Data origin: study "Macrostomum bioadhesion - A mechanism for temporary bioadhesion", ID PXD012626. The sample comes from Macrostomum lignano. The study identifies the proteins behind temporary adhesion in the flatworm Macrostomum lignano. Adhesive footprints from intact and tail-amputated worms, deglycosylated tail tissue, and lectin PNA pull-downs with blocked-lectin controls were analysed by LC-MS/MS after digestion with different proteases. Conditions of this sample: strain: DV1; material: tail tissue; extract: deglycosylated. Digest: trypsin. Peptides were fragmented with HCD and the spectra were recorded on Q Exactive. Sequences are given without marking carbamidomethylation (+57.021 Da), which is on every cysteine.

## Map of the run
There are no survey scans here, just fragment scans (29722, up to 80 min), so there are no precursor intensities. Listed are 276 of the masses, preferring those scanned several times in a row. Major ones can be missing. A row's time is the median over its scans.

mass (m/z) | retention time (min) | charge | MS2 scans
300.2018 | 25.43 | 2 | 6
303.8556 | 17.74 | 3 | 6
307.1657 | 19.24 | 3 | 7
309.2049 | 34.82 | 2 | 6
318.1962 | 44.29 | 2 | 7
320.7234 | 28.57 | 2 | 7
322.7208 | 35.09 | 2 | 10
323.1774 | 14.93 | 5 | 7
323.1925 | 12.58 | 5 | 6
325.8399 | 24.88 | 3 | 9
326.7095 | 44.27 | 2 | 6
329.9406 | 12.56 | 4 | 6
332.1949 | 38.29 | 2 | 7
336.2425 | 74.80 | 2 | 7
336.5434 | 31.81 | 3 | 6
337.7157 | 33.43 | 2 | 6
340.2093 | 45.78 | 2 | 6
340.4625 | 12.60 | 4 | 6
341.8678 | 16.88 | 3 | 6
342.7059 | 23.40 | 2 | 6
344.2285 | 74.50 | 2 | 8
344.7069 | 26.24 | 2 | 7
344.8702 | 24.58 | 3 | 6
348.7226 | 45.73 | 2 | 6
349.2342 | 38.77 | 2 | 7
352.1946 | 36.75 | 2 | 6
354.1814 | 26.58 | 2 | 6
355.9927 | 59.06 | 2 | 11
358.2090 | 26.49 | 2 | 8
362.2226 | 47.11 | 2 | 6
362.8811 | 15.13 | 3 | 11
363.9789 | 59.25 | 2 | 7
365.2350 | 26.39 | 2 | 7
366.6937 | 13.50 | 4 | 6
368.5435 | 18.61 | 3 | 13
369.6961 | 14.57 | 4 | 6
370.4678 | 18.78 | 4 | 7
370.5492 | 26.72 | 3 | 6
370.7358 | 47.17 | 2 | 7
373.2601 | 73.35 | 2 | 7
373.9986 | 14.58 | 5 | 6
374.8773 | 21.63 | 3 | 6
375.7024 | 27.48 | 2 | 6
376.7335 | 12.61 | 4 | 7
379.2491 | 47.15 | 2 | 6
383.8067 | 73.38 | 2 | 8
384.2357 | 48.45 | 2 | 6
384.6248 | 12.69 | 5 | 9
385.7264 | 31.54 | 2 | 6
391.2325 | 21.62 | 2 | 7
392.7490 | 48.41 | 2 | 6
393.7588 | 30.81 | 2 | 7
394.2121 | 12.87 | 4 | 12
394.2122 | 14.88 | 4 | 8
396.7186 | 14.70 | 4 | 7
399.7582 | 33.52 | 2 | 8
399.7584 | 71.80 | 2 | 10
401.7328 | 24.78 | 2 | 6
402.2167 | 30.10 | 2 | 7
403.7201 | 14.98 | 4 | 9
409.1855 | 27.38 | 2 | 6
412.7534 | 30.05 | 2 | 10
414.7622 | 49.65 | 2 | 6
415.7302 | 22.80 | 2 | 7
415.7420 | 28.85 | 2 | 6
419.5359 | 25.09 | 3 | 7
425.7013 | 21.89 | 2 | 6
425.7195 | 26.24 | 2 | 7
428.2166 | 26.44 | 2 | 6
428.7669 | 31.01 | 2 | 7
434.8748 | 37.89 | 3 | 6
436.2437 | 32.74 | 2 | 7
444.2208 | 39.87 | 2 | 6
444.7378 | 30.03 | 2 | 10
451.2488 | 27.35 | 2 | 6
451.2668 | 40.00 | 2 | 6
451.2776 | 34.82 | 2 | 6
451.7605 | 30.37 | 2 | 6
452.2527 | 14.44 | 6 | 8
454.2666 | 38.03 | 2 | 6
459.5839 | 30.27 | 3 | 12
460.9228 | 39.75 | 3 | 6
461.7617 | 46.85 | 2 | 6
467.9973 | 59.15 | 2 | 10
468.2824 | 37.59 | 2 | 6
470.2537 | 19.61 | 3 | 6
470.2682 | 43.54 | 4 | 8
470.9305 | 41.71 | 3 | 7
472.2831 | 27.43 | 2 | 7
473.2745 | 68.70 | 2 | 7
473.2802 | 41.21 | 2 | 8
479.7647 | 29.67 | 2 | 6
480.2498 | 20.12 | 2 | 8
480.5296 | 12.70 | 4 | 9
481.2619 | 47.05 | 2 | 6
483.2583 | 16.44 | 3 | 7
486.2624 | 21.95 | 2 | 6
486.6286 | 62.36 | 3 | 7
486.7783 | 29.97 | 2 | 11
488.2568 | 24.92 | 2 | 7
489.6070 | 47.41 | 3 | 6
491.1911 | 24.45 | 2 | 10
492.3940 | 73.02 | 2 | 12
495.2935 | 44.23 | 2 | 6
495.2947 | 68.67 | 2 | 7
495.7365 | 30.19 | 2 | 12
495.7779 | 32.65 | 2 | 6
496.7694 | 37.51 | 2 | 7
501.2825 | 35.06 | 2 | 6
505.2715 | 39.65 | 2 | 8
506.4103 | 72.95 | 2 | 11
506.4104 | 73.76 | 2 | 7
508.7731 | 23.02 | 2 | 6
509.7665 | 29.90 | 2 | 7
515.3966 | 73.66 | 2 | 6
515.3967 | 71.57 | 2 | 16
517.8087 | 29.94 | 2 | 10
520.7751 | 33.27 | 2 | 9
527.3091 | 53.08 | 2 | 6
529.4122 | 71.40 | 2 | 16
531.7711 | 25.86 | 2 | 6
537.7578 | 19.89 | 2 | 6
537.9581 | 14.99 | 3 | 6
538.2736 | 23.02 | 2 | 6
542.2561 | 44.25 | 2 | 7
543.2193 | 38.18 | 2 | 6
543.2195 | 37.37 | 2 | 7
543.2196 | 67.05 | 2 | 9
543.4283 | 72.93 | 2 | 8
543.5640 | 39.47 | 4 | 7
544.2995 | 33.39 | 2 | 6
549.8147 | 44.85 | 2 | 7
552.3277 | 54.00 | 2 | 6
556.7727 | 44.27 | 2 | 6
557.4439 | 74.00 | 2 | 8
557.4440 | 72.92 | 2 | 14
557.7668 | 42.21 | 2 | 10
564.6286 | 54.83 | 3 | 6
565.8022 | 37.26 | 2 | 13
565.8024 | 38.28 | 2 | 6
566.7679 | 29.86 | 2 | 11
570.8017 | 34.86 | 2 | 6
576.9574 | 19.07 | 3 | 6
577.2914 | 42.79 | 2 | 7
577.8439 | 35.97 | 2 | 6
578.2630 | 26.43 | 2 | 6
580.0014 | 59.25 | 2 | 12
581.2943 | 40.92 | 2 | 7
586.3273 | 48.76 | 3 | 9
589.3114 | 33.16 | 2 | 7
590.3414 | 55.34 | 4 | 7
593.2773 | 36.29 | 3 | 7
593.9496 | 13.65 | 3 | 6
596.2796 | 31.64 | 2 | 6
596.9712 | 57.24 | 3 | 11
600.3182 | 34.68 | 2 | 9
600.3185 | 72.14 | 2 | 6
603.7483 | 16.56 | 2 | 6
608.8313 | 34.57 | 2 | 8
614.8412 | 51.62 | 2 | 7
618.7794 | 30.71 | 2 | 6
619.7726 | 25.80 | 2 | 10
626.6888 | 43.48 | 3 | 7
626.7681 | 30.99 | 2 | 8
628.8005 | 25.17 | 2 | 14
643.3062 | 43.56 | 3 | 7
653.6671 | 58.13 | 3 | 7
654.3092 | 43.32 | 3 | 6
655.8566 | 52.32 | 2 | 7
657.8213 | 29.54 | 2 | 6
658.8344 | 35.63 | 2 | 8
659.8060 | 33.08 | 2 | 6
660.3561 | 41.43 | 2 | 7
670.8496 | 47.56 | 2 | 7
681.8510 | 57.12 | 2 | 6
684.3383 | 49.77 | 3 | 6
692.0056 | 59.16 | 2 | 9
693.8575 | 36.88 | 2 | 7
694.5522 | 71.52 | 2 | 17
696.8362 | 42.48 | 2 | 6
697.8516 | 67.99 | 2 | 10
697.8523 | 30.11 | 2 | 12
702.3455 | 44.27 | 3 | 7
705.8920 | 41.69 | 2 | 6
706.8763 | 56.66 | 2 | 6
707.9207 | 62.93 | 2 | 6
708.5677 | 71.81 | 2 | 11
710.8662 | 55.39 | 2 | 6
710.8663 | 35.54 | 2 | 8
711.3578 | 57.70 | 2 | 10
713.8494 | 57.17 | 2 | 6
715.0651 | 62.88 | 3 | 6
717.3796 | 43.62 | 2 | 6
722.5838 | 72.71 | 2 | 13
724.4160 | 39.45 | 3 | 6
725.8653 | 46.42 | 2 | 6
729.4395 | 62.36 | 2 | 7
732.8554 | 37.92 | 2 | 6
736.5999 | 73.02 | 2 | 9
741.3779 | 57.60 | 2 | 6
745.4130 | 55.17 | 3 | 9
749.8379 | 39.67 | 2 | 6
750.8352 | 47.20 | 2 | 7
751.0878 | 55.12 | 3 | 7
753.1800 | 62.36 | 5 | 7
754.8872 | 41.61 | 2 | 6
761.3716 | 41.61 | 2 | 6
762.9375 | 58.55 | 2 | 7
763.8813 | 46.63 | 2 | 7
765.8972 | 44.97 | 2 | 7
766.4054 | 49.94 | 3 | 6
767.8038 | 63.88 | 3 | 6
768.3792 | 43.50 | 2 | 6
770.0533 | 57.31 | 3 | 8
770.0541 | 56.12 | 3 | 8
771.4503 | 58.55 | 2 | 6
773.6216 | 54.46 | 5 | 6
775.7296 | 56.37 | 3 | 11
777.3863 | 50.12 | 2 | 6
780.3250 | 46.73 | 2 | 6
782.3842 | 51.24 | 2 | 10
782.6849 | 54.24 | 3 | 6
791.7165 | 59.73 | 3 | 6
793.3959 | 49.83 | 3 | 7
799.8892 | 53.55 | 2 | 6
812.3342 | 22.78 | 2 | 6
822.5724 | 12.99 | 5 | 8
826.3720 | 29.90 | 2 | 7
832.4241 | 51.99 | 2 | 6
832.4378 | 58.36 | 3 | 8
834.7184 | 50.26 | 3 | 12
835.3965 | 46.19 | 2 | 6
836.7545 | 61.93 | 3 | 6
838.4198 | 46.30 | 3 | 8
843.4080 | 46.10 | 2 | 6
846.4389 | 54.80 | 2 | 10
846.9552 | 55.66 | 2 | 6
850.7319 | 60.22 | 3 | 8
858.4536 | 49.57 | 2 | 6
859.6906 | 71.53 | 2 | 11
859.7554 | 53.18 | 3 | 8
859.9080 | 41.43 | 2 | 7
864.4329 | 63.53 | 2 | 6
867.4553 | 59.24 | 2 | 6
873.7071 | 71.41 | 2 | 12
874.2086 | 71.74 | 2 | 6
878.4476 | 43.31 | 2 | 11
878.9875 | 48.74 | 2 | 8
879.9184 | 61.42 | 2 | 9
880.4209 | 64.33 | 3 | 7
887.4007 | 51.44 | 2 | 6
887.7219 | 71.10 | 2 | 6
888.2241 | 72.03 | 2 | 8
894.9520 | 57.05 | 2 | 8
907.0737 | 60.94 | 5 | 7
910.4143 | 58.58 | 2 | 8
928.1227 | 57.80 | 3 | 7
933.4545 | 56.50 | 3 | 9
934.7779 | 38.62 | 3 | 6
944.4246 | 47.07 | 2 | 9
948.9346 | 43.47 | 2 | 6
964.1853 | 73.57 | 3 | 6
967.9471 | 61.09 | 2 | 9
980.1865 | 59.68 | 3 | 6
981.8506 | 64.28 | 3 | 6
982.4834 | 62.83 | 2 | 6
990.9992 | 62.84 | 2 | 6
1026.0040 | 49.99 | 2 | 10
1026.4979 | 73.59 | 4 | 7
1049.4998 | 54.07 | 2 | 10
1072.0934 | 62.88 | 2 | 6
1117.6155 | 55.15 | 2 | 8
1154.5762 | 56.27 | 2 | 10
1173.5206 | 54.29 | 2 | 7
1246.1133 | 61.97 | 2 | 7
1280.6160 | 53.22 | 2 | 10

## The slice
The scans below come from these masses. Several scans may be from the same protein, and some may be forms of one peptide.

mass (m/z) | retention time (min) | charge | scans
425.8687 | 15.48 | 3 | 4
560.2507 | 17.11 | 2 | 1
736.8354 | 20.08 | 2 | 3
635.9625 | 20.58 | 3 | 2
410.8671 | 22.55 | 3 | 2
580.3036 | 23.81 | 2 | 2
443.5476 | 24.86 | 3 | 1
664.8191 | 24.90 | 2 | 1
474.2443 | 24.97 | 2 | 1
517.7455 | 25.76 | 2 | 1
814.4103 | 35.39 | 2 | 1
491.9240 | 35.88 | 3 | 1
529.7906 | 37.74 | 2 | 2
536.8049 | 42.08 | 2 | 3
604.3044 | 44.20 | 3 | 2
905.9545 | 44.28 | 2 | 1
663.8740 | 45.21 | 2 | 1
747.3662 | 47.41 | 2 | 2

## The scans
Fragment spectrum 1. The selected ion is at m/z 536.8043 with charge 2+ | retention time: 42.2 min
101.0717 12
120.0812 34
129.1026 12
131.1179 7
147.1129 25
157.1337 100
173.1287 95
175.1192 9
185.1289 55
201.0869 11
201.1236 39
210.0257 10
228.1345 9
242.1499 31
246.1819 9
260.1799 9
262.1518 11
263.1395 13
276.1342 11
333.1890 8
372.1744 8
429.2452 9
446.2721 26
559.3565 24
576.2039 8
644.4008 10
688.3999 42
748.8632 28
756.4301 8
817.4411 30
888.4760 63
Peaks accounted for:
y1 +R: 175.1192
y2 +S: 262.1518
y3 +A: 333.1890
y4 +L: 446.2721
y5 +L: 559.3565
y6 +E: 688.3999
y7 +E: 817.4411
y8 +A: 888.4760
b2 +AL: 185.1289
y4-17: 429.2452
a2: 157.1337
AE internal: 201.0869
EEL internal: 372.1744
Call: ALAEELLASR (very high)

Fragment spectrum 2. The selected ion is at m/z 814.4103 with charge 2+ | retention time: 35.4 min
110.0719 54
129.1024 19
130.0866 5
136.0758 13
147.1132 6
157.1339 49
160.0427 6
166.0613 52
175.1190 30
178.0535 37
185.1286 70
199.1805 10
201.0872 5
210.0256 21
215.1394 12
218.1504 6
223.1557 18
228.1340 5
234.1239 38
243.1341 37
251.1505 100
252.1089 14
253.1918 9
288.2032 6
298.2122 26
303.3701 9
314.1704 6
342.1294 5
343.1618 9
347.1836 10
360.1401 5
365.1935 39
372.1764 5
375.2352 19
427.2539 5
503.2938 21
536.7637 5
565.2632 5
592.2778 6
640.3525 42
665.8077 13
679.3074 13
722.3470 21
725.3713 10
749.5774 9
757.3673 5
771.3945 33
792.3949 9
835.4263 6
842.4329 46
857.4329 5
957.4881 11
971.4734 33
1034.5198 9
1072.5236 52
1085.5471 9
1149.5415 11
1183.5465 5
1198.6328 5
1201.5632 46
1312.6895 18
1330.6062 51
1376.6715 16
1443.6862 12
Peaks accounted for:
y1 +R: 175.1190
y2 +L: 288.2032
y3 +S: 375.2352
y4 +Q: 503.2938
y5 +H: 640.3525
y6 +M: 771.3945
y7 +A: 842.4329
y8 +E: 971.4734
y9 +T: 1072.5236
y9^2: 536.7637
y10 +E: 1201.5632
y11 +E: 1330.6062
y11^2: 665.8077
y12 +I: 1443.6862
y12^2: 722.3470
b2 +AL: 185.1286
b3 +I: 298.2122
b4 +E: 427.2539
b8: 857.4329
y10-18: 1183.5465
y10-18^2: 592.2778
a2: 157.1339
EA internal: 201.0872
IE-28 internal: 215.1394
IE internal: 243.1341
EET-18 internal: 342.1294
EET internal: 360.1401
IEE internal: 372.1764
Imm-H: 110.0719
Call: ALIEETEAMHQSLR (very high)

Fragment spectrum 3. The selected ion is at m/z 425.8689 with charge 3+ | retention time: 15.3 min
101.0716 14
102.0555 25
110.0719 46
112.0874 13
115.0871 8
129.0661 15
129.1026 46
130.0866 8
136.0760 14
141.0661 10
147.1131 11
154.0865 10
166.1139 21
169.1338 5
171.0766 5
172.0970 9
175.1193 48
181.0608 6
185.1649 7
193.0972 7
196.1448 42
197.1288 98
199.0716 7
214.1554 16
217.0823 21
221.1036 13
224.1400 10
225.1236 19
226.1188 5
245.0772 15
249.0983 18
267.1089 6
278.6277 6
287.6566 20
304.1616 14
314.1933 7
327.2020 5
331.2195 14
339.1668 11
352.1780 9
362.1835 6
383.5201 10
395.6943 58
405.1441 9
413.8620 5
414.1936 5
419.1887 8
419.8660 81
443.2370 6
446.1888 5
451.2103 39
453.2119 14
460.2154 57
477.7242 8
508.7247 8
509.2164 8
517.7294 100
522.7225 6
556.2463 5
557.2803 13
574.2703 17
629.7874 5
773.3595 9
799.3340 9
Peaks accounted for:
y1 +R: 175.1193
y2 +R: 331.2195
y2^2: 166.1139
y4^2 +NE: 287.6566
y5^2 +E: 352.1780
y6^2 +S: 395.6943
y7^2 +E: 460.2154
y8^2 +D: 517.7294
y9^2 +L: 574.2703
y2-17: 314.1933
y3-17: 443.2370
y4-17: 557.2803
y6-17: 773.3595
y7-18^2: 451.2103
y8-18^2: 508.7247
y8-17^2: 509.2164
b2-18: 224.1400
b2-17: 225.1236
b3-18: 339.1668
a1: 101.0716
a2: 214.1554
prec-18^3: 419.8660
ES-18 internal: 199.0716
ES internal: 217.0823
DE internal: 245.0772
Imm-E: 102.0555
Imm-R-17: 112.0874
Call: QLDESENERR (very high)

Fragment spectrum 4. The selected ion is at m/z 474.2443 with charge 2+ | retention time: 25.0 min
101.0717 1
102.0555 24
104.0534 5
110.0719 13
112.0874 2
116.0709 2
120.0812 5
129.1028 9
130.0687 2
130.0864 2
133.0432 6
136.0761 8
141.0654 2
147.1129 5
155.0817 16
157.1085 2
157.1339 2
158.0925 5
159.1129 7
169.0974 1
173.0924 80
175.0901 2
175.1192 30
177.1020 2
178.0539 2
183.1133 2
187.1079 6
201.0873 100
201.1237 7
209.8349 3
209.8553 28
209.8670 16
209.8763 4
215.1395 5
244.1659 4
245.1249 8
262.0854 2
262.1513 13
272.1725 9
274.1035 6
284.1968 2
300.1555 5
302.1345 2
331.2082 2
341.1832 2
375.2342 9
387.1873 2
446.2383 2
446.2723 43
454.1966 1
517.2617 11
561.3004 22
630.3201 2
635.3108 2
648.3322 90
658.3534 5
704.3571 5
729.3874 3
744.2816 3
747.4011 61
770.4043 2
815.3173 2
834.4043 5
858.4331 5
Peaks accounted for:
y1 +R: 175.1192
y2 +S: 262.1513
y3 +L: 375.2342
y4 +A: 446.2723
y5 +D: 561.3004
y6 +S: 648.3322
y7 +V: 747.4011
b2 +AE: 201.0873
b3 +V: 300.1555
b4 +S: 387.1873
y1-18: 157.1085
y1-17: 158.0925
y2-17: 245.1249
y6-18: 630.3201
y7-18: 729.3874
y8-18: 858.4331
a2: 173.0924
VS-28 internal: 159.1129
VS-18 internal: 169.0974
LS-18 internal: 183.1133
VS internal: 187.1079
LS internal: 201.1237
SDA internal: 274.1035
VSD internal: 302.1345
Imm-E: 102.0555
Imm-R-17: 112.0874
Call: AEVSDALSR (very high)

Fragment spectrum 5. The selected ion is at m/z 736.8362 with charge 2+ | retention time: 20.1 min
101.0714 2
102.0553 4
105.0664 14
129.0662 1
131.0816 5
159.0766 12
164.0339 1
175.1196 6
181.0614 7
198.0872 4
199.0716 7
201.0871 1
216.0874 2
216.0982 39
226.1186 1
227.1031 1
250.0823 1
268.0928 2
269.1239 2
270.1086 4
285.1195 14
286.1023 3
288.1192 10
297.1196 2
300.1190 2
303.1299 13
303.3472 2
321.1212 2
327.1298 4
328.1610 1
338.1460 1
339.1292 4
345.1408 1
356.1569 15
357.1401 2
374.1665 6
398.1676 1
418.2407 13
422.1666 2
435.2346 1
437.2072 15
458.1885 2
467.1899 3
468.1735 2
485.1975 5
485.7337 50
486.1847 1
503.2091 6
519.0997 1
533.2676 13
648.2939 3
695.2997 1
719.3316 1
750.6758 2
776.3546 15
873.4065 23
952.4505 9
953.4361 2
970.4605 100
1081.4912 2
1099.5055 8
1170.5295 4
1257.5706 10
Peaks accounted for:
y1 +R: 175.1196
y4 +AAT: 418.2407
y5 +D: 533.2676
y6 +D: 648.2939
y7 +A: 719.3316
y8 +G: 776.3546
y9 +P: 873.4065
y9^2: 437.2072
y10 +P: 970.4605
y10^2: 485.7337
y11 +E: 1099.5055
y12 +A: 1170.5295
y13 +S: 1257.5706
b2 +SQ: 216.0982
b3 +S: 303.1299
b4 +A: 374.1665
b5 +E: 503.2091
y10-18: 952.4505
y10-17: 953.4361
y11-18: 1081.4912
b2-18: 198.0872
b2-17: 199.0716
b3-18: 285.1195
b3-17: 286.1023
b4-18: 356.1569
b4-17: 357.1401
b5-18: 485.1975
b5-17: 486.1847
GA internal: 129.0662
SA-28 internal: 131.0816
SA internal: 159.0766
AE internal: 201.0871
PGA internal: 226.1186
EP internal: 227.1031
SAE-18 internal: 270.1086
SAE internal: 288.1192
Imm-Q: 101.0714
Imm-E: 102.0553
Call: SQSAEPPGADDAATR (very high)

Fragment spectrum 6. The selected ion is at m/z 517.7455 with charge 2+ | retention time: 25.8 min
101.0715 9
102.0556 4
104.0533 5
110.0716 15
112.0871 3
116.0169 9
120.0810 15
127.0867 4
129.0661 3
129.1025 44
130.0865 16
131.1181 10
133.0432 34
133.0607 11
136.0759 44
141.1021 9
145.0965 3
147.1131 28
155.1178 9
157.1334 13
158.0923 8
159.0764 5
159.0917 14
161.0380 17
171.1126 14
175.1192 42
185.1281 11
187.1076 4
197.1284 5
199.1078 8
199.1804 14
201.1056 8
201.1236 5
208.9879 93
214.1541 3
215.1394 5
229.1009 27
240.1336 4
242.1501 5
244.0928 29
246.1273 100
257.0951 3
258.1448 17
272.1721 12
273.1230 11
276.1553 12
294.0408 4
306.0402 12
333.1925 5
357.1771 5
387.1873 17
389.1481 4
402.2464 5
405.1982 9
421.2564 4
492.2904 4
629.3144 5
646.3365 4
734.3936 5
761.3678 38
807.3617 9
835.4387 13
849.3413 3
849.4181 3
Peaks accounted for:
y1 +K: 147.1131
y2 +E: 276.1553
y3 +E: 405.1982
y5 +QL: 646.3365
y6 +D: 761.3678
b3 +CID: 389.1481
y1-18: 129.1025
y1-17: 130.0865
y2-18: 258.1448
y3-18: 387.1873
y5-17: 629.3144
a1: 133.0432
a2: 246.1273
IDQ internal: 357.1771
Imm-Q: 101.0715
Imm-E: 102.0556
Call: CIDQLEEK (very high)

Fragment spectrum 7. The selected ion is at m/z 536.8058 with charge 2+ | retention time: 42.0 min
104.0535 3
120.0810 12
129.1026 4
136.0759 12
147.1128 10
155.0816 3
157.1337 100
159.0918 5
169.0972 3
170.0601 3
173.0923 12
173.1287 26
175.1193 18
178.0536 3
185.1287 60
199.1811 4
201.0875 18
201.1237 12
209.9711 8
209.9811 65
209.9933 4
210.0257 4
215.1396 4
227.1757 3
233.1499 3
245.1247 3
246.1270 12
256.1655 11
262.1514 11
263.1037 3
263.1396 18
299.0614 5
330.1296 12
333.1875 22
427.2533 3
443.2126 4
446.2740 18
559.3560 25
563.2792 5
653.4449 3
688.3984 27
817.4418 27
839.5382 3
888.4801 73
The same precursor as scan 1 and at about the same time. Shared peaks include that scan's y1, y2, y3, y4, y5, y6, y7 and y8.
Peaks accounted for:
y1 +R: 175.1193
y2 +S: 262.1514
y3 +A: 333.1875
y4 +L: 446.2740
y5 +L: 559.3560
y6 +E: 688.3984
y7 +E: 817.4418
y8 +A: 888.4801
b2 +AL: 185.1287
b3 +A: 256.1655
y2-17: 245.1247
a2: 157.1337
AE-28 internal: 173.0923
LL-28 internal: 199.1811
AE internal: 201.0875
LL internal: 227.1757
AEE internal: 330.1296
ELLA internal: 427.2533
LAEE internal: 443.2126
Call: ALAEELLASR (very high)

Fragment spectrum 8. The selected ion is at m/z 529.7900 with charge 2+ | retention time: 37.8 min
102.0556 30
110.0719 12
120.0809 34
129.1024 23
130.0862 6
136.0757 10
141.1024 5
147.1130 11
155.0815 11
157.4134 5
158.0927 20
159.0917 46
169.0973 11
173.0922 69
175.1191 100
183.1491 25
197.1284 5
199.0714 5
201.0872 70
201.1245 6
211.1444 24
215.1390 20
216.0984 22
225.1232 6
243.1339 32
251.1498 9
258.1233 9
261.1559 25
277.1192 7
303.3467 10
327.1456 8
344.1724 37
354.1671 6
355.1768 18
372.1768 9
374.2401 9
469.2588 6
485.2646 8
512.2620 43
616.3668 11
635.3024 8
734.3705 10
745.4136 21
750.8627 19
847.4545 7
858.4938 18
Peaks accounted for:
y1 +K: 147.1130
y2 +N: 261.1559
y3 +L: 374.2401
y5 +LE: 616.3668
y6 +E: 745.4136
y7 +L: 858.4938
b2 +AE: 201.0872
y1-18: 129.1024
y1-17: 130.0862
a2: 173.0922
ELE-18 internal: 354.1671
ELE internal: 372.1768
ELEL internal: 485.2646
Imm-E: 102.0556
Call: AELELELNK (high)

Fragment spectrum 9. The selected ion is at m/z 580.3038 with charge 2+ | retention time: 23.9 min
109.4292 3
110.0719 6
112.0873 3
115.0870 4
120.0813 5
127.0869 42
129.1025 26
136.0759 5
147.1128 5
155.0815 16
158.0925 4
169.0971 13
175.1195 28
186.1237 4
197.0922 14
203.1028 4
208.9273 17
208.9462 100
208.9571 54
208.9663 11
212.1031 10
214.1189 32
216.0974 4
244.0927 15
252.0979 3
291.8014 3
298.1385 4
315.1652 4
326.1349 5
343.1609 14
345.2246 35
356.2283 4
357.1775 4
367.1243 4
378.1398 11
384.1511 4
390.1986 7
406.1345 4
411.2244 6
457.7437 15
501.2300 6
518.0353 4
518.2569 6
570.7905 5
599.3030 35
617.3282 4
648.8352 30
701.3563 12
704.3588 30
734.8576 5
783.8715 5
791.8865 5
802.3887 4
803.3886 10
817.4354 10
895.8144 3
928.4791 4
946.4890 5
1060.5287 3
Peaks accounted for:
y1 +K: 147.1128
y3 +NE: 390.1986
y4 +Q: 518.2569
y5 +V: 617.3282
y6 +S: 704.3588
y7 +L: 817.4354
y8 +E: 946.4890
y9 +N: 1060.5287
b2 +VN: 214.1189
b3 +E: 343.1609
y1-18: 129.1025
y4-17: 501.2300
y8-18: 928.4791
b2-17: 197.0922
b3-17: 326.1349
a2: 186.1237
a3: 315.1652
NEL internal: 357.1775
Call: VNELSVQNEK (very high)

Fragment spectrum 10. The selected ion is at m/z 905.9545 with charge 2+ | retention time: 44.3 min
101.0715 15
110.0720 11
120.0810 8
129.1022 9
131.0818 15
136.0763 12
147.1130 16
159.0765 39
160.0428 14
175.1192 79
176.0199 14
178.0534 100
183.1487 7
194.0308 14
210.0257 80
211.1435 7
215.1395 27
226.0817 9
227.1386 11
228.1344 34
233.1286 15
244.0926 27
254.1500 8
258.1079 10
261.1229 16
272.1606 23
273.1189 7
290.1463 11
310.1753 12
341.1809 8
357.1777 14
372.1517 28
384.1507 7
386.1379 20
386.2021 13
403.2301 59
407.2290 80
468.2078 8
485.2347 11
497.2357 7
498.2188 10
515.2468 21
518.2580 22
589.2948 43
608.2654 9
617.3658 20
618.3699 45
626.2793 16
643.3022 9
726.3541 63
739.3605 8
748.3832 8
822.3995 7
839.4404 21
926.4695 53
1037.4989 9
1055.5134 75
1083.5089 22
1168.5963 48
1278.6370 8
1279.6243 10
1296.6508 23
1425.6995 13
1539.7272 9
Peaks accounted for:
y1 +R: 175.1192
y2 +D: 290.1463
y3 +L: 403.2301
y4 +D: 518.2580
y5 +A: 589.2948
y6 +H: 726.3541
y7 +L: 839.4404
y8 +S: 926.4695
y9 +E: 1055.5134
y10 +I: 1168.5963
y11 +Q: 1296.6508
y12 +E: 1425.6995
b2 +SA: 159.0765
b3 +L: 272.1606
b4 +N: 386.2021
b5 +E: 515.2468
b6 +Q: 643.3022
y2-17: 273.1189
y9-18: 1037.4989
y11-18: 1278.6370
y11-17: 1279.6243
b3-18: 254.1500
b5-18: 497.2357
b5-17: 498.2188
b6-17: 626.2793
b7-17: 739.3605
a2: 131.0818
NE-18 internal: 226.0817
LN internal: 228.1344
NE internal: 244.0926
EQ internal: 258.1079
LNE internal: 357.1777
NEQ internal: 372.1517
LNEQ internal: 485.2347
Imm-Q: 101.0715
Imm-H: 110.0720
Call: SALNEQIESLHADLDR (very high)

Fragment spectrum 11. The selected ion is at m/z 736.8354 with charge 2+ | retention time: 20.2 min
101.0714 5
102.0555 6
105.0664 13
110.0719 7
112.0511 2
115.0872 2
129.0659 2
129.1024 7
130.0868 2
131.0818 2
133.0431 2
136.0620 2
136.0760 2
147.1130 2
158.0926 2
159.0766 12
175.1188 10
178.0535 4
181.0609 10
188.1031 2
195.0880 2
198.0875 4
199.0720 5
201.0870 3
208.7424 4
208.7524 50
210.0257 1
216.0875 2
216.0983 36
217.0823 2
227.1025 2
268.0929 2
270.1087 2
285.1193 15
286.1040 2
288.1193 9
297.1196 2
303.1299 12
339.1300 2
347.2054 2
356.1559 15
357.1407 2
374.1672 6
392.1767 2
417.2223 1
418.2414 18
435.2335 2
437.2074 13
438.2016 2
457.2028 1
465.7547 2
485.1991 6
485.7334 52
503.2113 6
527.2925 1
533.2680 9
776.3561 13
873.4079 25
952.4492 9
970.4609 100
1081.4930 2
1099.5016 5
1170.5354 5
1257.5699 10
The same precursor as scan 5 and at about the same time. Shared peaks include that scan's y8, y9, y9^2, y10, y10^2, y11, y12 and y13.
Peaks accounted for:
y1 +R: 175.1188
y3 +AT: 347.2054
y4 +A: 418.2414
y5 +D: 533.2680
y8 +GAD: 776.3561
y9 +P: 873.4079
y9^2: 437.2074
y10 +P: 970.4609
y10^2: 485.7334
y11 +E: 1099.5016
y12 +A: 1170.5354
y13 +S: 1257.5699
b2 +SQ: 216.0983
b3 +S: 303.1299
b4 +A: 374.1672
b5 +E: 503.2113
y1-17: 158.0926
y10-18: 952.4492
y11-18: 1081.4930
b2-18: 198.0875
b2-17: 199.0720
b3-18: 285.1193
b3-17: 286.1040
b4-18: 356.1559
b4-17: 357.1407
b5-18: 485.1991
a2: 188.1031
GA internal: 129.0659
SA-28 internal: 131.0818
SA internal: 159.0766
AE internal: 201.0870
EP internal: 227.1025
SAE-18 internal: 270.1087
SAE internal: 288.1193
PPGAD internal: 438.2016
Imm-Q: 101.0714
Imm-E: 102.0555
Call: SQSAEPPGADDAATR (very high)

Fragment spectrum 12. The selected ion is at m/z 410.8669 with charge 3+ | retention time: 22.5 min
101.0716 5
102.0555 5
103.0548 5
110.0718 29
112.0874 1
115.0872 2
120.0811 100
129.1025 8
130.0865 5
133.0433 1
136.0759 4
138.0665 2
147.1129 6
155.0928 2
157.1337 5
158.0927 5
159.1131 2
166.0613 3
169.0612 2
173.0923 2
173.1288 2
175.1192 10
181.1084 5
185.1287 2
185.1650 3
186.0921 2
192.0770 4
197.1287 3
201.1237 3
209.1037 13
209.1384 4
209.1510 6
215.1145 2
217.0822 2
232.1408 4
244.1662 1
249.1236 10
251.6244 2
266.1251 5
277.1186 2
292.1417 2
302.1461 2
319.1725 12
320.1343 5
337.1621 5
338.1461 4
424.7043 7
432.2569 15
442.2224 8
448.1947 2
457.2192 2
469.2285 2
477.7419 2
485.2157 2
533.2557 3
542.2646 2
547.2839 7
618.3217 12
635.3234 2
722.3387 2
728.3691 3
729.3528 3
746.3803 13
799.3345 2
Peaks accounted for:
y1 +R: 175.1192
y2 +G: 232.1408
y3 +S: 319.1725
y4 +L: 432.2569
y5 +D: 547.2839
y6 +A: 618.3217
y7 +Q: 746.3803
y8^2 +H: 442.2224
y9^2 +A: 477.7419
y10^2 +E: 542.2646
b2 +FE: 277.1186
b4 +AH: 485.2157
b7 +QAD: 799.3345
y1-17: 158.0927
y2-17: 215.1145
y3-17: 302.1461
y7-18: 728.3691
y7-17: 729.3528
y9-17^2: 469.2285
y10-18^2: 533.2557
a2: 249.1236
a4: 457.2192
LS-28 internal: 173.1288
AH-28 internal: 181.1084
LS internal: 201.1237
AH internal: 209.1037
HQ internal: 266.1251
EAH-18 internal: 320.1343
AHQ internal: 337.1621
EAH internal: 338.1461
Imm-Q: 101.0716
Imm-E: 102.0555
Imm-H: 110.0718
Imm-R-17: 112.0874
Imm-F: 120.0811
Call: FEAHQADLSGR (very high)

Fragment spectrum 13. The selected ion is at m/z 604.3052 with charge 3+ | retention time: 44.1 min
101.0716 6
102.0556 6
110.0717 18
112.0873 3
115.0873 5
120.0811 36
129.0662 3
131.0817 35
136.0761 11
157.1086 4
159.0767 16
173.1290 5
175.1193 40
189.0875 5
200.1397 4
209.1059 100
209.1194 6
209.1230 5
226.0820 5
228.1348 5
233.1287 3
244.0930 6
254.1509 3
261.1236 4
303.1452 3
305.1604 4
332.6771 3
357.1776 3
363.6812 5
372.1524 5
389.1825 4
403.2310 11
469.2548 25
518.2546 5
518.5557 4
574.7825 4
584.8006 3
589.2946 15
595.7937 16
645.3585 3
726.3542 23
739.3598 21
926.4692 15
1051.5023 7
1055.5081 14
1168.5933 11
The same neutral mass as scan 10, in a different charge state and at about the same time. Recurring here: that scan's y1, y3, y4, y5, y6, y8, y9 and y10.
Peaks accounted for:
y1 +R: 175.1193
y3 +LD: 403.2310
y4 +D: 518.2546
y5 +A: 589.2946
y6 +H: 726.3542
y6^2: 363.6812
y8 +SL: 926.4692
y9 +E: 1055.5081
y10 +I: 1168.5933
y10^2: 584.8006
b2 +SA: 159.0767
y1-18: 157.1086
b3-18: 254.1509
b7-17: 739.3598
a2: 131.0817
LN-28 internal: 200.1397
NE-18 internal: 226.0820
LN internal: 228.1348
NE internal: 244.0930
LNE internal: 357.1776
NEQ internal: 372.1524
Imm-Q: 101.0716
Imm-E: 102.0556
Imm-H: 110.0717
Imm-R-17: 112.0873
Call: SALNEQIESLHADLDR (very high)

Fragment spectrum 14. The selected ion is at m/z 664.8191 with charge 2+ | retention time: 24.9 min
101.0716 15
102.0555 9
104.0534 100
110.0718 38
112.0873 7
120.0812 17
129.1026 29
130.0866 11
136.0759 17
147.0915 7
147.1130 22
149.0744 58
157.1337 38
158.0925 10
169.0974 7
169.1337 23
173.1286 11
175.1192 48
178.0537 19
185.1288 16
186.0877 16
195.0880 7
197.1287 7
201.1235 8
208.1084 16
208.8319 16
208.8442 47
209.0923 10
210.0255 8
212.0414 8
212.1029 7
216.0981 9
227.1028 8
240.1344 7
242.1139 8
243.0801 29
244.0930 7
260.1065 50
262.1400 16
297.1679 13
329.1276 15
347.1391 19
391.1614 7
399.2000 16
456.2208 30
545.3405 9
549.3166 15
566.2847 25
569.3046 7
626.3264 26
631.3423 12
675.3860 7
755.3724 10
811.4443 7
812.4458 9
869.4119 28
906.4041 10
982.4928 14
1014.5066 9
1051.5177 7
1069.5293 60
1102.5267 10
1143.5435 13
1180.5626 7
Peaks accounted for:
y1 +K: 147.1130
y2 +D: 262.1400
y3 +H: 399.2000
y4 +G: 456.2208
y5 +L: 569.3046
y6 +G: 626.3264
y7 +E: 755.3724
y8 +N: 869.4119
y9 +L: 982.4928
y10 +S: 1069.5293
b2 +MQ: 260.1065
b3 +S: 347.1391
y1-18: 129.1026
y1-17: 130.0866
y10-18: 1051.5177
y11-17: 1180.5626
b2-17: 243.0801
b3-18: 329.1276
SL-28 internal: 173.1286
GH internal: 195.0880
SL internal: 201.1235
QS internal: 216.0981
NE internal: 244.0930
Imm-Q: 101.0716
Imm-E: 102.0555
Imm-M: 104.0534
Imm-H: 110.0718
Call: MQSLNEGLGHDK (very high)

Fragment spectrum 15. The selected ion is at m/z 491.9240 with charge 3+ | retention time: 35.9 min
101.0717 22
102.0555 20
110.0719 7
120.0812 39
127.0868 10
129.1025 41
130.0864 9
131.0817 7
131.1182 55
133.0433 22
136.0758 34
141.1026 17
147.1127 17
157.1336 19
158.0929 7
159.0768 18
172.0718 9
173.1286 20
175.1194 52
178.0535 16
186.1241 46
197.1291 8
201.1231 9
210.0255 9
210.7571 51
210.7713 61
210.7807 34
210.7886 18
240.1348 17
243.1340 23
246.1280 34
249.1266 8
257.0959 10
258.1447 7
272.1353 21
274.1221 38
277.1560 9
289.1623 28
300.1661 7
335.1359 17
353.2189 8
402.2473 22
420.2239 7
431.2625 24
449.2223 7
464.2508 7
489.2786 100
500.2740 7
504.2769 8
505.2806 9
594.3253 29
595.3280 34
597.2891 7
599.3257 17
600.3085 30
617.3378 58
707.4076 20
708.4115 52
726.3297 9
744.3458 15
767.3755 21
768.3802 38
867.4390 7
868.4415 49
Peaks accounted for:
y1 +R: 175.1194
y2 +N: 289.1623
y3 +I: 402.2473
y4 +S: 489.2786
y5 +Q: 617.3378
b2 +EK: 258.1447
b4 +LE: 500.2740
b6 +DE: 744.3458
y1-17: 158.0929
y2-17: 272.1353
y5-18: 599.3257
y5-17: 600.3085
y5-18^2: 300.1661
b2-18: 240.1348
b3-18: 353.2189
b5-18: 597.2891
b6-18: 726.3297
a1: 102.0555
Imm-Q: 101.0717
Call: EKLEDELQSINR (very high)

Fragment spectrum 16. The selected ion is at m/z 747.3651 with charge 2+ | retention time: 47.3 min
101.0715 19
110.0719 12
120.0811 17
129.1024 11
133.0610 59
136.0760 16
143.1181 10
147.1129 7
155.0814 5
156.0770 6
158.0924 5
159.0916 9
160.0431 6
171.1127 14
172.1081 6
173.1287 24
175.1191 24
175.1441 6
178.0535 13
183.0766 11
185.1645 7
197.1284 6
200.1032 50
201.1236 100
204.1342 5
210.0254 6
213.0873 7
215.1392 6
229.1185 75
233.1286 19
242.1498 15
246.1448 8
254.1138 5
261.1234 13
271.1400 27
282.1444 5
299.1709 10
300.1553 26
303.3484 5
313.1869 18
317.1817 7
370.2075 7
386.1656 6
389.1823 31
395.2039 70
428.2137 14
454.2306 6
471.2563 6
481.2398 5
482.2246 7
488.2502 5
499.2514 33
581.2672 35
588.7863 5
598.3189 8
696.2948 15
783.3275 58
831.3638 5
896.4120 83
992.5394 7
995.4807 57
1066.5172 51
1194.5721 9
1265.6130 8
Peaks accounted for:
y1 +R: 175.1191
y3 +GY: 395.2039
y5 +AD: 581.2672
y6 +D: 696.2948
y7 +S: 783.3275
y8 +I: 896.4120
y9 +V: 995.4807
y10 +A: 1066.5172
y11 +Q: 1194.5721
y12 +A: 1265.6130
b2 +DI: 229.1185
b3 +A: 300.1553
b4 +Q: 428.2137
b5 +A: 499.2514
b6 +V: 598.3189
y1-17: 158.0924
y11-18^2: 588.7863
b3-18: 282.1444
b5-18: 481.2398
b5-17: 482.2246
a2: 201.1236
a5: 471.2563
AV-28 internal: 143.1181
AV internal: 171.1127
AQ-28 internal: 172.1081
AQ internal: 200.1032
AQA internal: 271.1400
QAV internal: 299.1709
IAQ internal: 313.1869
AQAV internal: 370.2075
Imm-Q: 101.0715
Imm-Y: 136.0760
Call: DIAQAVISDADGYR (very high)

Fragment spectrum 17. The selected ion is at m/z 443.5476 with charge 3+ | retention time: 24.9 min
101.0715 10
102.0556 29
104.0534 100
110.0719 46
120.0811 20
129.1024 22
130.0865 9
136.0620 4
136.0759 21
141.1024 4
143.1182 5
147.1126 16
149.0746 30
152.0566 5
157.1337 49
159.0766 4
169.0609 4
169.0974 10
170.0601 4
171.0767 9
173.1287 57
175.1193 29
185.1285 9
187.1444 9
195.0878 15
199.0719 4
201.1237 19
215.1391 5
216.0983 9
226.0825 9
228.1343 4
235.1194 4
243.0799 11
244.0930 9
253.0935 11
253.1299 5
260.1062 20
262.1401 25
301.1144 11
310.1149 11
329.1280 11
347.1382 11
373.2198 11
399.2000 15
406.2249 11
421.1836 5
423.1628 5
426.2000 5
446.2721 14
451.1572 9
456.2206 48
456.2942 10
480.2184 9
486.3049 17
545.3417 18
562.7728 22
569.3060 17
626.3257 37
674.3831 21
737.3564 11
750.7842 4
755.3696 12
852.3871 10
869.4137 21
Same neutral mass as scan 14, in a different charge state and at about the same time. Shared peaks include that scan's y1, y2, y3, y4, y5, y6, y7 and y8.
Peaks accounted for:
y1 +K: 147.1126
y2 +D: 262.1401
y3 +H: 399.2000
y4 +G: 456.2206
y5 +L: 569.3060
y6 +G: 626.3257
y7 +E: 755.3696
y8 +N: 869.4137
b2 +MQ: 260.1062
b3 +S: 347.1382
y1-18: 129.1024
y1-17: 130.0865
y7-18: 737.3564
y8-17: 852.3871
y8-18^2: 426.2000
b2-17: 243.0799
b3-18: 329.1280
SL-28 internal: 173.1287
GH internal: 195.0878
SL internal: 201.1237
QS internal: 216.0983
NE-18 internal: 226.0825
LN internal: 228.1343
NE internal: 244.0930
HD internal: 253.0935
NEG internal: 301.1144
GHD internal: 310.1149
Imm-Q: 101.0715
Imm-E: 102.0556
Imm-M: 104.0534
Imm-H: 110.0719
Call: MQSLNEGLGHDK (very high)

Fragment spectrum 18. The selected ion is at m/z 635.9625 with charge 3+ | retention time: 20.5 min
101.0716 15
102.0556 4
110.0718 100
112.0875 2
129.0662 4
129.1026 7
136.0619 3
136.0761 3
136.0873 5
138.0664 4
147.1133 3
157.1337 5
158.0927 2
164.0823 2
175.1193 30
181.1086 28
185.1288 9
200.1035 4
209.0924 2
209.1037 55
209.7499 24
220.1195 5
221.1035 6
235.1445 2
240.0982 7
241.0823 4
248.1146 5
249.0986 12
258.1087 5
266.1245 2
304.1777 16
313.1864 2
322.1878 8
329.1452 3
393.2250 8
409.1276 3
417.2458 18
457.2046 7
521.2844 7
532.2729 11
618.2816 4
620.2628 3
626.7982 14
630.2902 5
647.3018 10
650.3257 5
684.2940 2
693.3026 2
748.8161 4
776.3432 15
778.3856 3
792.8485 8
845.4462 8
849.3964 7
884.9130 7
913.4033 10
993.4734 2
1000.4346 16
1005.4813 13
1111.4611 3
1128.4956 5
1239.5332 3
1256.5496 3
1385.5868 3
Peaks accounted for:
y1 +R: 175.1193
y3 +LE: 417.2458
y4 +D: 532.2729
y5 +D: 647.3018
y6 +E: 776.3432
y7 +H: 913.4033
y7^2: 457.2046
y8 +S: 1000.4346
y9 +Q: 1128.4956
y10 +Q: 1256.5496
y11 +E: 1385.5868
y11^2: 693.3026
y13^2 +AQ: 792.8485
y14^2 +L: 849.3964
y15^2 +A: 884.9130
b2 +HA: 209.1037
b3 +L: 322.1878
b4 +A: 393.2250
b5 +Q: 521.2844
b6 +E: 650.3257
b7 +Q: 778.3856
b9 +QS: 993.4734
b11^2 +HE: 630.2902
y1-17: 158.0927
y9-17: 1111.4611
y10-17: 1239.5332
y10-17^2: 620.2628
y11-18^2: 684.2940
y12-17^2: 748.8161
b3-18: 304.1777
a2: 181.1086
AL-28 internal: 157.1337
AL internal: 185.1288
AQ internal: 200.1035
QE-18 internal: 240.0982
QE internal: 258.1087
LAQ internal: 313.1864
AQE internal: 329.1452
Imm-Q: 101.0716
Imm-E: 102.0556
Imm-H: 110.0718
Imm-R-17: 112.0875
Call: HALAQEQQSHEDDLER (very high)

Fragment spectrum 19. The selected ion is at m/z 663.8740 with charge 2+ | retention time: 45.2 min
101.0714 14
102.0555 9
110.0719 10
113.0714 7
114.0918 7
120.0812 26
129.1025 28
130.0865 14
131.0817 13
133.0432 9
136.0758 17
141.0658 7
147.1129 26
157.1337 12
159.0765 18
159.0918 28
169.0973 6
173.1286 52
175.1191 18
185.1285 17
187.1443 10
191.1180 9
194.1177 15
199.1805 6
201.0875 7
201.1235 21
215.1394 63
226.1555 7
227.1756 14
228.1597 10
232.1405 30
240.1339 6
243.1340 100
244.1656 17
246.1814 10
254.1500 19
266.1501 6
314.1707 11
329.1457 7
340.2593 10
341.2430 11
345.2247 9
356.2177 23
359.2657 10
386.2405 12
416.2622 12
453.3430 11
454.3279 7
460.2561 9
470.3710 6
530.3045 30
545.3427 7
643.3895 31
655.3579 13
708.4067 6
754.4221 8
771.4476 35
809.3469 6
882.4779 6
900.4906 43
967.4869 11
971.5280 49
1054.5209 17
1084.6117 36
Peaks accounted for:
y1 +R: 175.1191
y2 +G: 232.1405
y3 +I: 345.2247
y4 +A: 416.2622
y5 +N: 530.3045
y6 +L: 643.3895
y7 +Q: 771.4476
y8 +E: 900.4906
y9 +A: 971.5280
y10 +L: 1084.6117
b2 +LE: 243.1340
b3 +L: 356.2177
y7-17: 754.4221
y8-18: 882.4779
a2: 215.1394
prec-17^2: 655.3579
LA-28 internal: 157.1337
LA internal: 185.1285
AE internal: 201.0875
ELA internal: 314.1707
AEQ internal: 329.1457
Imm-Q: 101.0714
Imm-E: 102.0555
Call: LELAEQLNAIGR (very high)

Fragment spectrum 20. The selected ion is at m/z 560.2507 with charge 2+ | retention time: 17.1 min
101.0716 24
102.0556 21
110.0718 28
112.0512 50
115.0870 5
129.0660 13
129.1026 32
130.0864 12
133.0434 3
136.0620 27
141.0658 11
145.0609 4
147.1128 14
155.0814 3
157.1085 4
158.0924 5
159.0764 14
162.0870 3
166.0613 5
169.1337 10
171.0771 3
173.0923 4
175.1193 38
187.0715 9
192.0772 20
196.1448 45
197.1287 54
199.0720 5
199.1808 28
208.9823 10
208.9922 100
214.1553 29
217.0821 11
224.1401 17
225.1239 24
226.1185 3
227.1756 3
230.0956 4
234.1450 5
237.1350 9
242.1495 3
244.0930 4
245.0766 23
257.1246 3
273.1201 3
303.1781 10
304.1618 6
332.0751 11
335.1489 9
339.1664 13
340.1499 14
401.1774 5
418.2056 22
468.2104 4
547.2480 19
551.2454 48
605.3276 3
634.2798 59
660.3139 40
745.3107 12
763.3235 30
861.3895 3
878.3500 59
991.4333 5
Peaks accounted for:
y1 +R: 175.1193
y2 +E: 304.1618
y3 +N: 418.2056
y4 +E: 547.2480
y5 +S: 634.2798
y6 +E: 763.3235
y7 +D: 878.3500
y8 +L: 991.4333
b2 +QL: 242.1495
y1-18: 157.1085
y1-17: 158.0924
y3-17: 401.1774
y6-18: 745.3107
b2-18: 224.1401
b2-17: 225.1239
b3-18: 339.1664
b3-17: 340.1499
b4-18: 468.2104
a1: 101.0716
a2: 214.1553
prec-18^2: 551.2454
Imm-E: 102.0556
Call: QLDESENER (very high)

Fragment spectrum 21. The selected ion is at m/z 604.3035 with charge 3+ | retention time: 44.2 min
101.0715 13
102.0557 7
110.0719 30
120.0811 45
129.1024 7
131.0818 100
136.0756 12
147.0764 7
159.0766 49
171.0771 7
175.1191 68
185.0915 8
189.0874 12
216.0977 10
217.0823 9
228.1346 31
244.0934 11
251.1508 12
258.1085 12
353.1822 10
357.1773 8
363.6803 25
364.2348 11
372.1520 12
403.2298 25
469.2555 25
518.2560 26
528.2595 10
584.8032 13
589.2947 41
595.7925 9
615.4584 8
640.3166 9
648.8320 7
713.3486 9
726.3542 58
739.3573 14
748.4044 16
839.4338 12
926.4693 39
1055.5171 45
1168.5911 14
The same precursor as scan 13 and at about the same time. The peaks in common include scan 13's y4, y5, y6, y6^2, y8, y9, y10 and y10^2.
Peaks accounted for:
y1 +R: 175.1191
y3 +LD: 403.2298
y4 +D: 518.2560
y5 +A: 589.2947
y6 +H: 726.3542
y6^2: 363.6803
y7 +L: 839.4338
y8 +S: 926.4693
y9 +E: 1055.5171
y9^2: 528.2595
y10 +I: 1168.5911
y10^2: 584.8032
y11^2 +Q: 648.8320
y12^2 +E: 713.3486
b2 +SA: 159.0766
y11-17^2: 640.3166
b7-17: 739.3573
a2: 131.0818
ES-28 internal: 189.0874
NE-28 internal: 216.0977
ES internal: 217.0823
LN internal: 228.1346
NE internal: 244.0934
LH internal: 251.1508
EQ internal: 258.1085
LNE internal: 357.1773
NEQ internal: 372.1520
Imm-Q: 101.0715
Imm-E: 102.0557
Imm-H: 110.0719
Call: SALNEQIESLHADLDR (very high)

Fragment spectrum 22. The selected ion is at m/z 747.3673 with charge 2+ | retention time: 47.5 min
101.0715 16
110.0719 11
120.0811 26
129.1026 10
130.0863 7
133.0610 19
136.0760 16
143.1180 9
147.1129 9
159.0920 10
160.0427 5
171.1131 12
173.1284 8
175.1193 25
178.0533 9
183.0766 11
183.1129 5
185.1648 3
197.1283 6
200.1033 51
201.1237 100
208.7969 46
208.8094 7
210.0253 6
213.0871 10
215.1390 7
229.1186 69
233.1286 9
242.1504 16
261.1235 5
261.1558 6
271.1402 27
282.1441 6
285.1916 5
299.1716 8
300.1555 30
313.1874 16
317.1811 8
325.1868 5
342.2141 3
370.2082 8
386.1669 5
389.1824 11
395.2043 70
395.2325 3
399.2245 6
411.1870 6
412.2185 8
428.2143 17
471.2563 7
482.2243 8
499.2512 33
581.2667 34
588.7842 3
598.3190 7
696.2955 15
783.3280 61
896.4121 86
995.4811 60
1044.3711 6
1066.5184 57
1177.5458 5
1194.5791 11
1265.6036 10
Same precursor as scan 16 and at about the same time. Recurring here: that scan's y5, y6, y7, y8, y9, y10, y11 and y12.
Peaks accounted for:
y1 +R: 175.1193
y3 +GY: 395.2043
y5 +AD: 581.2667
y6 +D: 696.2955
y7 +S: 783.3280
y8 +I: 896.4121
y9 +V: 995.4811
y10 +A: 1066.5184
y11 +Q: 1194.5791
y12 +A: 1265.6036
b2 +DI: 229.1186
b3 +A: 300.1555
b4 +Q: 428.2143
b5 +A: 499.2512
b6 +V: 598.3190
y11-17: 1177.5458
y11-18^2: 588.7842
b3-18: 282.1441
b4-17: 411.1870
b5-17: 482.2243
a2: 201.1237
a5: 471.2563
AV-28 internal: 143.1180
AV internal: 171.1131
AQ internal: 200.1033
AQA internal: 271.1402
QAV internal: 299.1716
IAQ internal: 313.1874
AQAV internal: 370.2082
Imm-Q: 101.0715
Imm-Y: 136.0760
Call: DIAQAVISDADGYR (very high)

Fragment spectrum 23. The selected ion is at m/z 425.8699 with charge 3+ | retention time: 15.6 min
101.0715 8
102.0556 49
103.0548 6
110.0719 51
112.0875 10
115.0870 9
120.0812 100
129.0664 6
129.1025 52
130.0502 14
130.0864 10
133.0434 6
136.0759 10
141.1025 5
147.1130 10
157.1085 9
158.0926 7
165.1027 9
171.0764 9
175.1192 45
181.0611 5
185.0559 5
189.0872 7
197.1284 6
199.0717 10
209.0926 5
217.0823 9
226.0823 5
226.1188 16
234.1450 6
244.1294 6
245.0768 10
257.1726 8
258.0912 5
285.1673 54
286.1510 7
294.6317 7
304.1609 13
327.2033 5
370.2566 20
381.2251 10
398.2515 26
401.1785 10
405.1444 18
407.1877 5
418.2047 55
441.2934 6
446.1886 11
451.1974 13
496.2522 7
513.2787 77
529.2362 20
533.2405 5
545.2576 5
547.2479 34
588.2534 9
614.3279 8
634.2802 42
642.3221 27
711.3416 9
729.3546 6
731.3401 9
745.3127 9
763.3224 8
Relative to scan 20, this peptide measures about 156.10 Da heavier. The peaks in common include that scan's y1, y2, y3, y4, y5 and y6. Shifted by that mass: scan 20's b2 to 398.2515 (b3 here).
Peaks accounted for:
y1 +R: 175.1192
y2 +E: 304.1609
y3 +N: 418.2047
y4 +E: 547.2479
y5 +S: 634.2802
y6 +E: 763.3224
b2 +RQ: 285.1673
b3 +L: 398.2515
b4 +D: 513.2787
b5 +E: 642.3221
b6 +S: 729.3546
y1-18: 157.1085
y1-17: 158.0926
y2-18: 286.1510
y3-17: 401.1785
y4-18: 529.2362
y6-18: 745.3127
b3-17: 381.2251
b4-17: 496.2522
b6-18: 711.3416
a2: 257.1726
a3: 370.2566
a5: 614.3279
ES-28 internal: 189.0872
ES-18 internal: 199.0717
ES internal: 217.0823
DE internal: 245.0768
Imm-Q: 101.0715
Imm-E: 102.0556
Imm-R-17: 112.0875
Call: RQLDESENER (very high)
Further peaks fit a co-eluting peptide: VDKSDPTKPCE, charge 3, m/z 425.87; its peaks: y3 405.1444, y4 533.2405, b5 545.2576, y6 731.3401

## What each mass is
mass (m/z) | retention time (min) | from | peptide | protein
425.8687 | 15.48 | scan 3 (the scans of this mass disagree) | QLDESENERR | Rootletin (A0A1I8FWZ5)
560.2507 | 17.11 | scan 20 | QLDESENER | Rootletin (A0A1I8FWZ5)
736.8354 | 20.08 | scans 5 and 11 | SQSAEPPGADDAATR | Rootletin (A0A1I8FWZ5)
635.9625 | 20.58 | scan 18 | HALAQEQQSHEDDLER | Rootletin (A0A1I8FWZ5)
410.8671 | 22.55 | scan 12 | FEAHQADLSGR | Rootletin (A0A1I8FWZ5)
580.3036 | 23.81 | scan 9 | VNELSVQNEK | Rootletin (A0A1I8FWZ5)
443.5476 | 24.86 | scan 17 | MQSLNEGLGHDK | Rootletin (A0A1I8FWZ5)
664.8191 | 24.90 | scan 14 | MQSLNEGLGHDK | Rootletin (A0A1I8FWZ5)
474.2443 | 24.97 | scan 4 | AEVSDALSR | Rootletin (A0A1I8FWZ5)
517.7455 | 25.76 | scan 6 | CIDQLEEK | Rootletin (A0A1I8FWZ5)
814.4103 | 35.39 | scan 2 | ALIEETEAMHQSLR | Rootletin (A0A1I8FWZ5)
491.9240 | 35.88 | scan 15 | EKLEDELQSINR | Rootletin (A0A1I8FWZ5)
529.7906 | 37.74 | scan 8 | AELELELNK | Rootletin (A0A1I8FWZ5)
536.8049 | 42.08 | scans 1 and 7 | ALAEELLASR | Rootletin (A0A1I8FWZ5)
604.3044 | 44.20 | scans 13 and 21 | SALNEQIESLHADLDR | Rootletin (A0A1I8FWZ5)
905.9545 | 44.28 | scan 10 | SALNEQIESLHADLDR | Rootletin (A0A1I8FWZ5)
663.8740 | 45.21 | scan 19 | LELAEQLNAIGR | Rootletin (A0A1I8FWZ5)
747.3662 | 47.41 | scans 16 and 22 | DIAQAVISDADGYR | Rootletin (A0A1I8FWZ5)

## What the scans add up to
- Scans 1, 2, 3, 4, 5, 6, 7, 8, 9, 10, 11, 12, 13, 14, 15, 16, 17, 18, 19, 20, 21, 22 and 23: 17 peptides of Rootletin (A0A1I8FWZ5). These scans cover residues 399-419, 452-494, 564-574, 623-638, 677-684, 714-722, 728-736, 751-762, 826-837, 840-851, 855-864 and 992-1007 of its 2178 residues.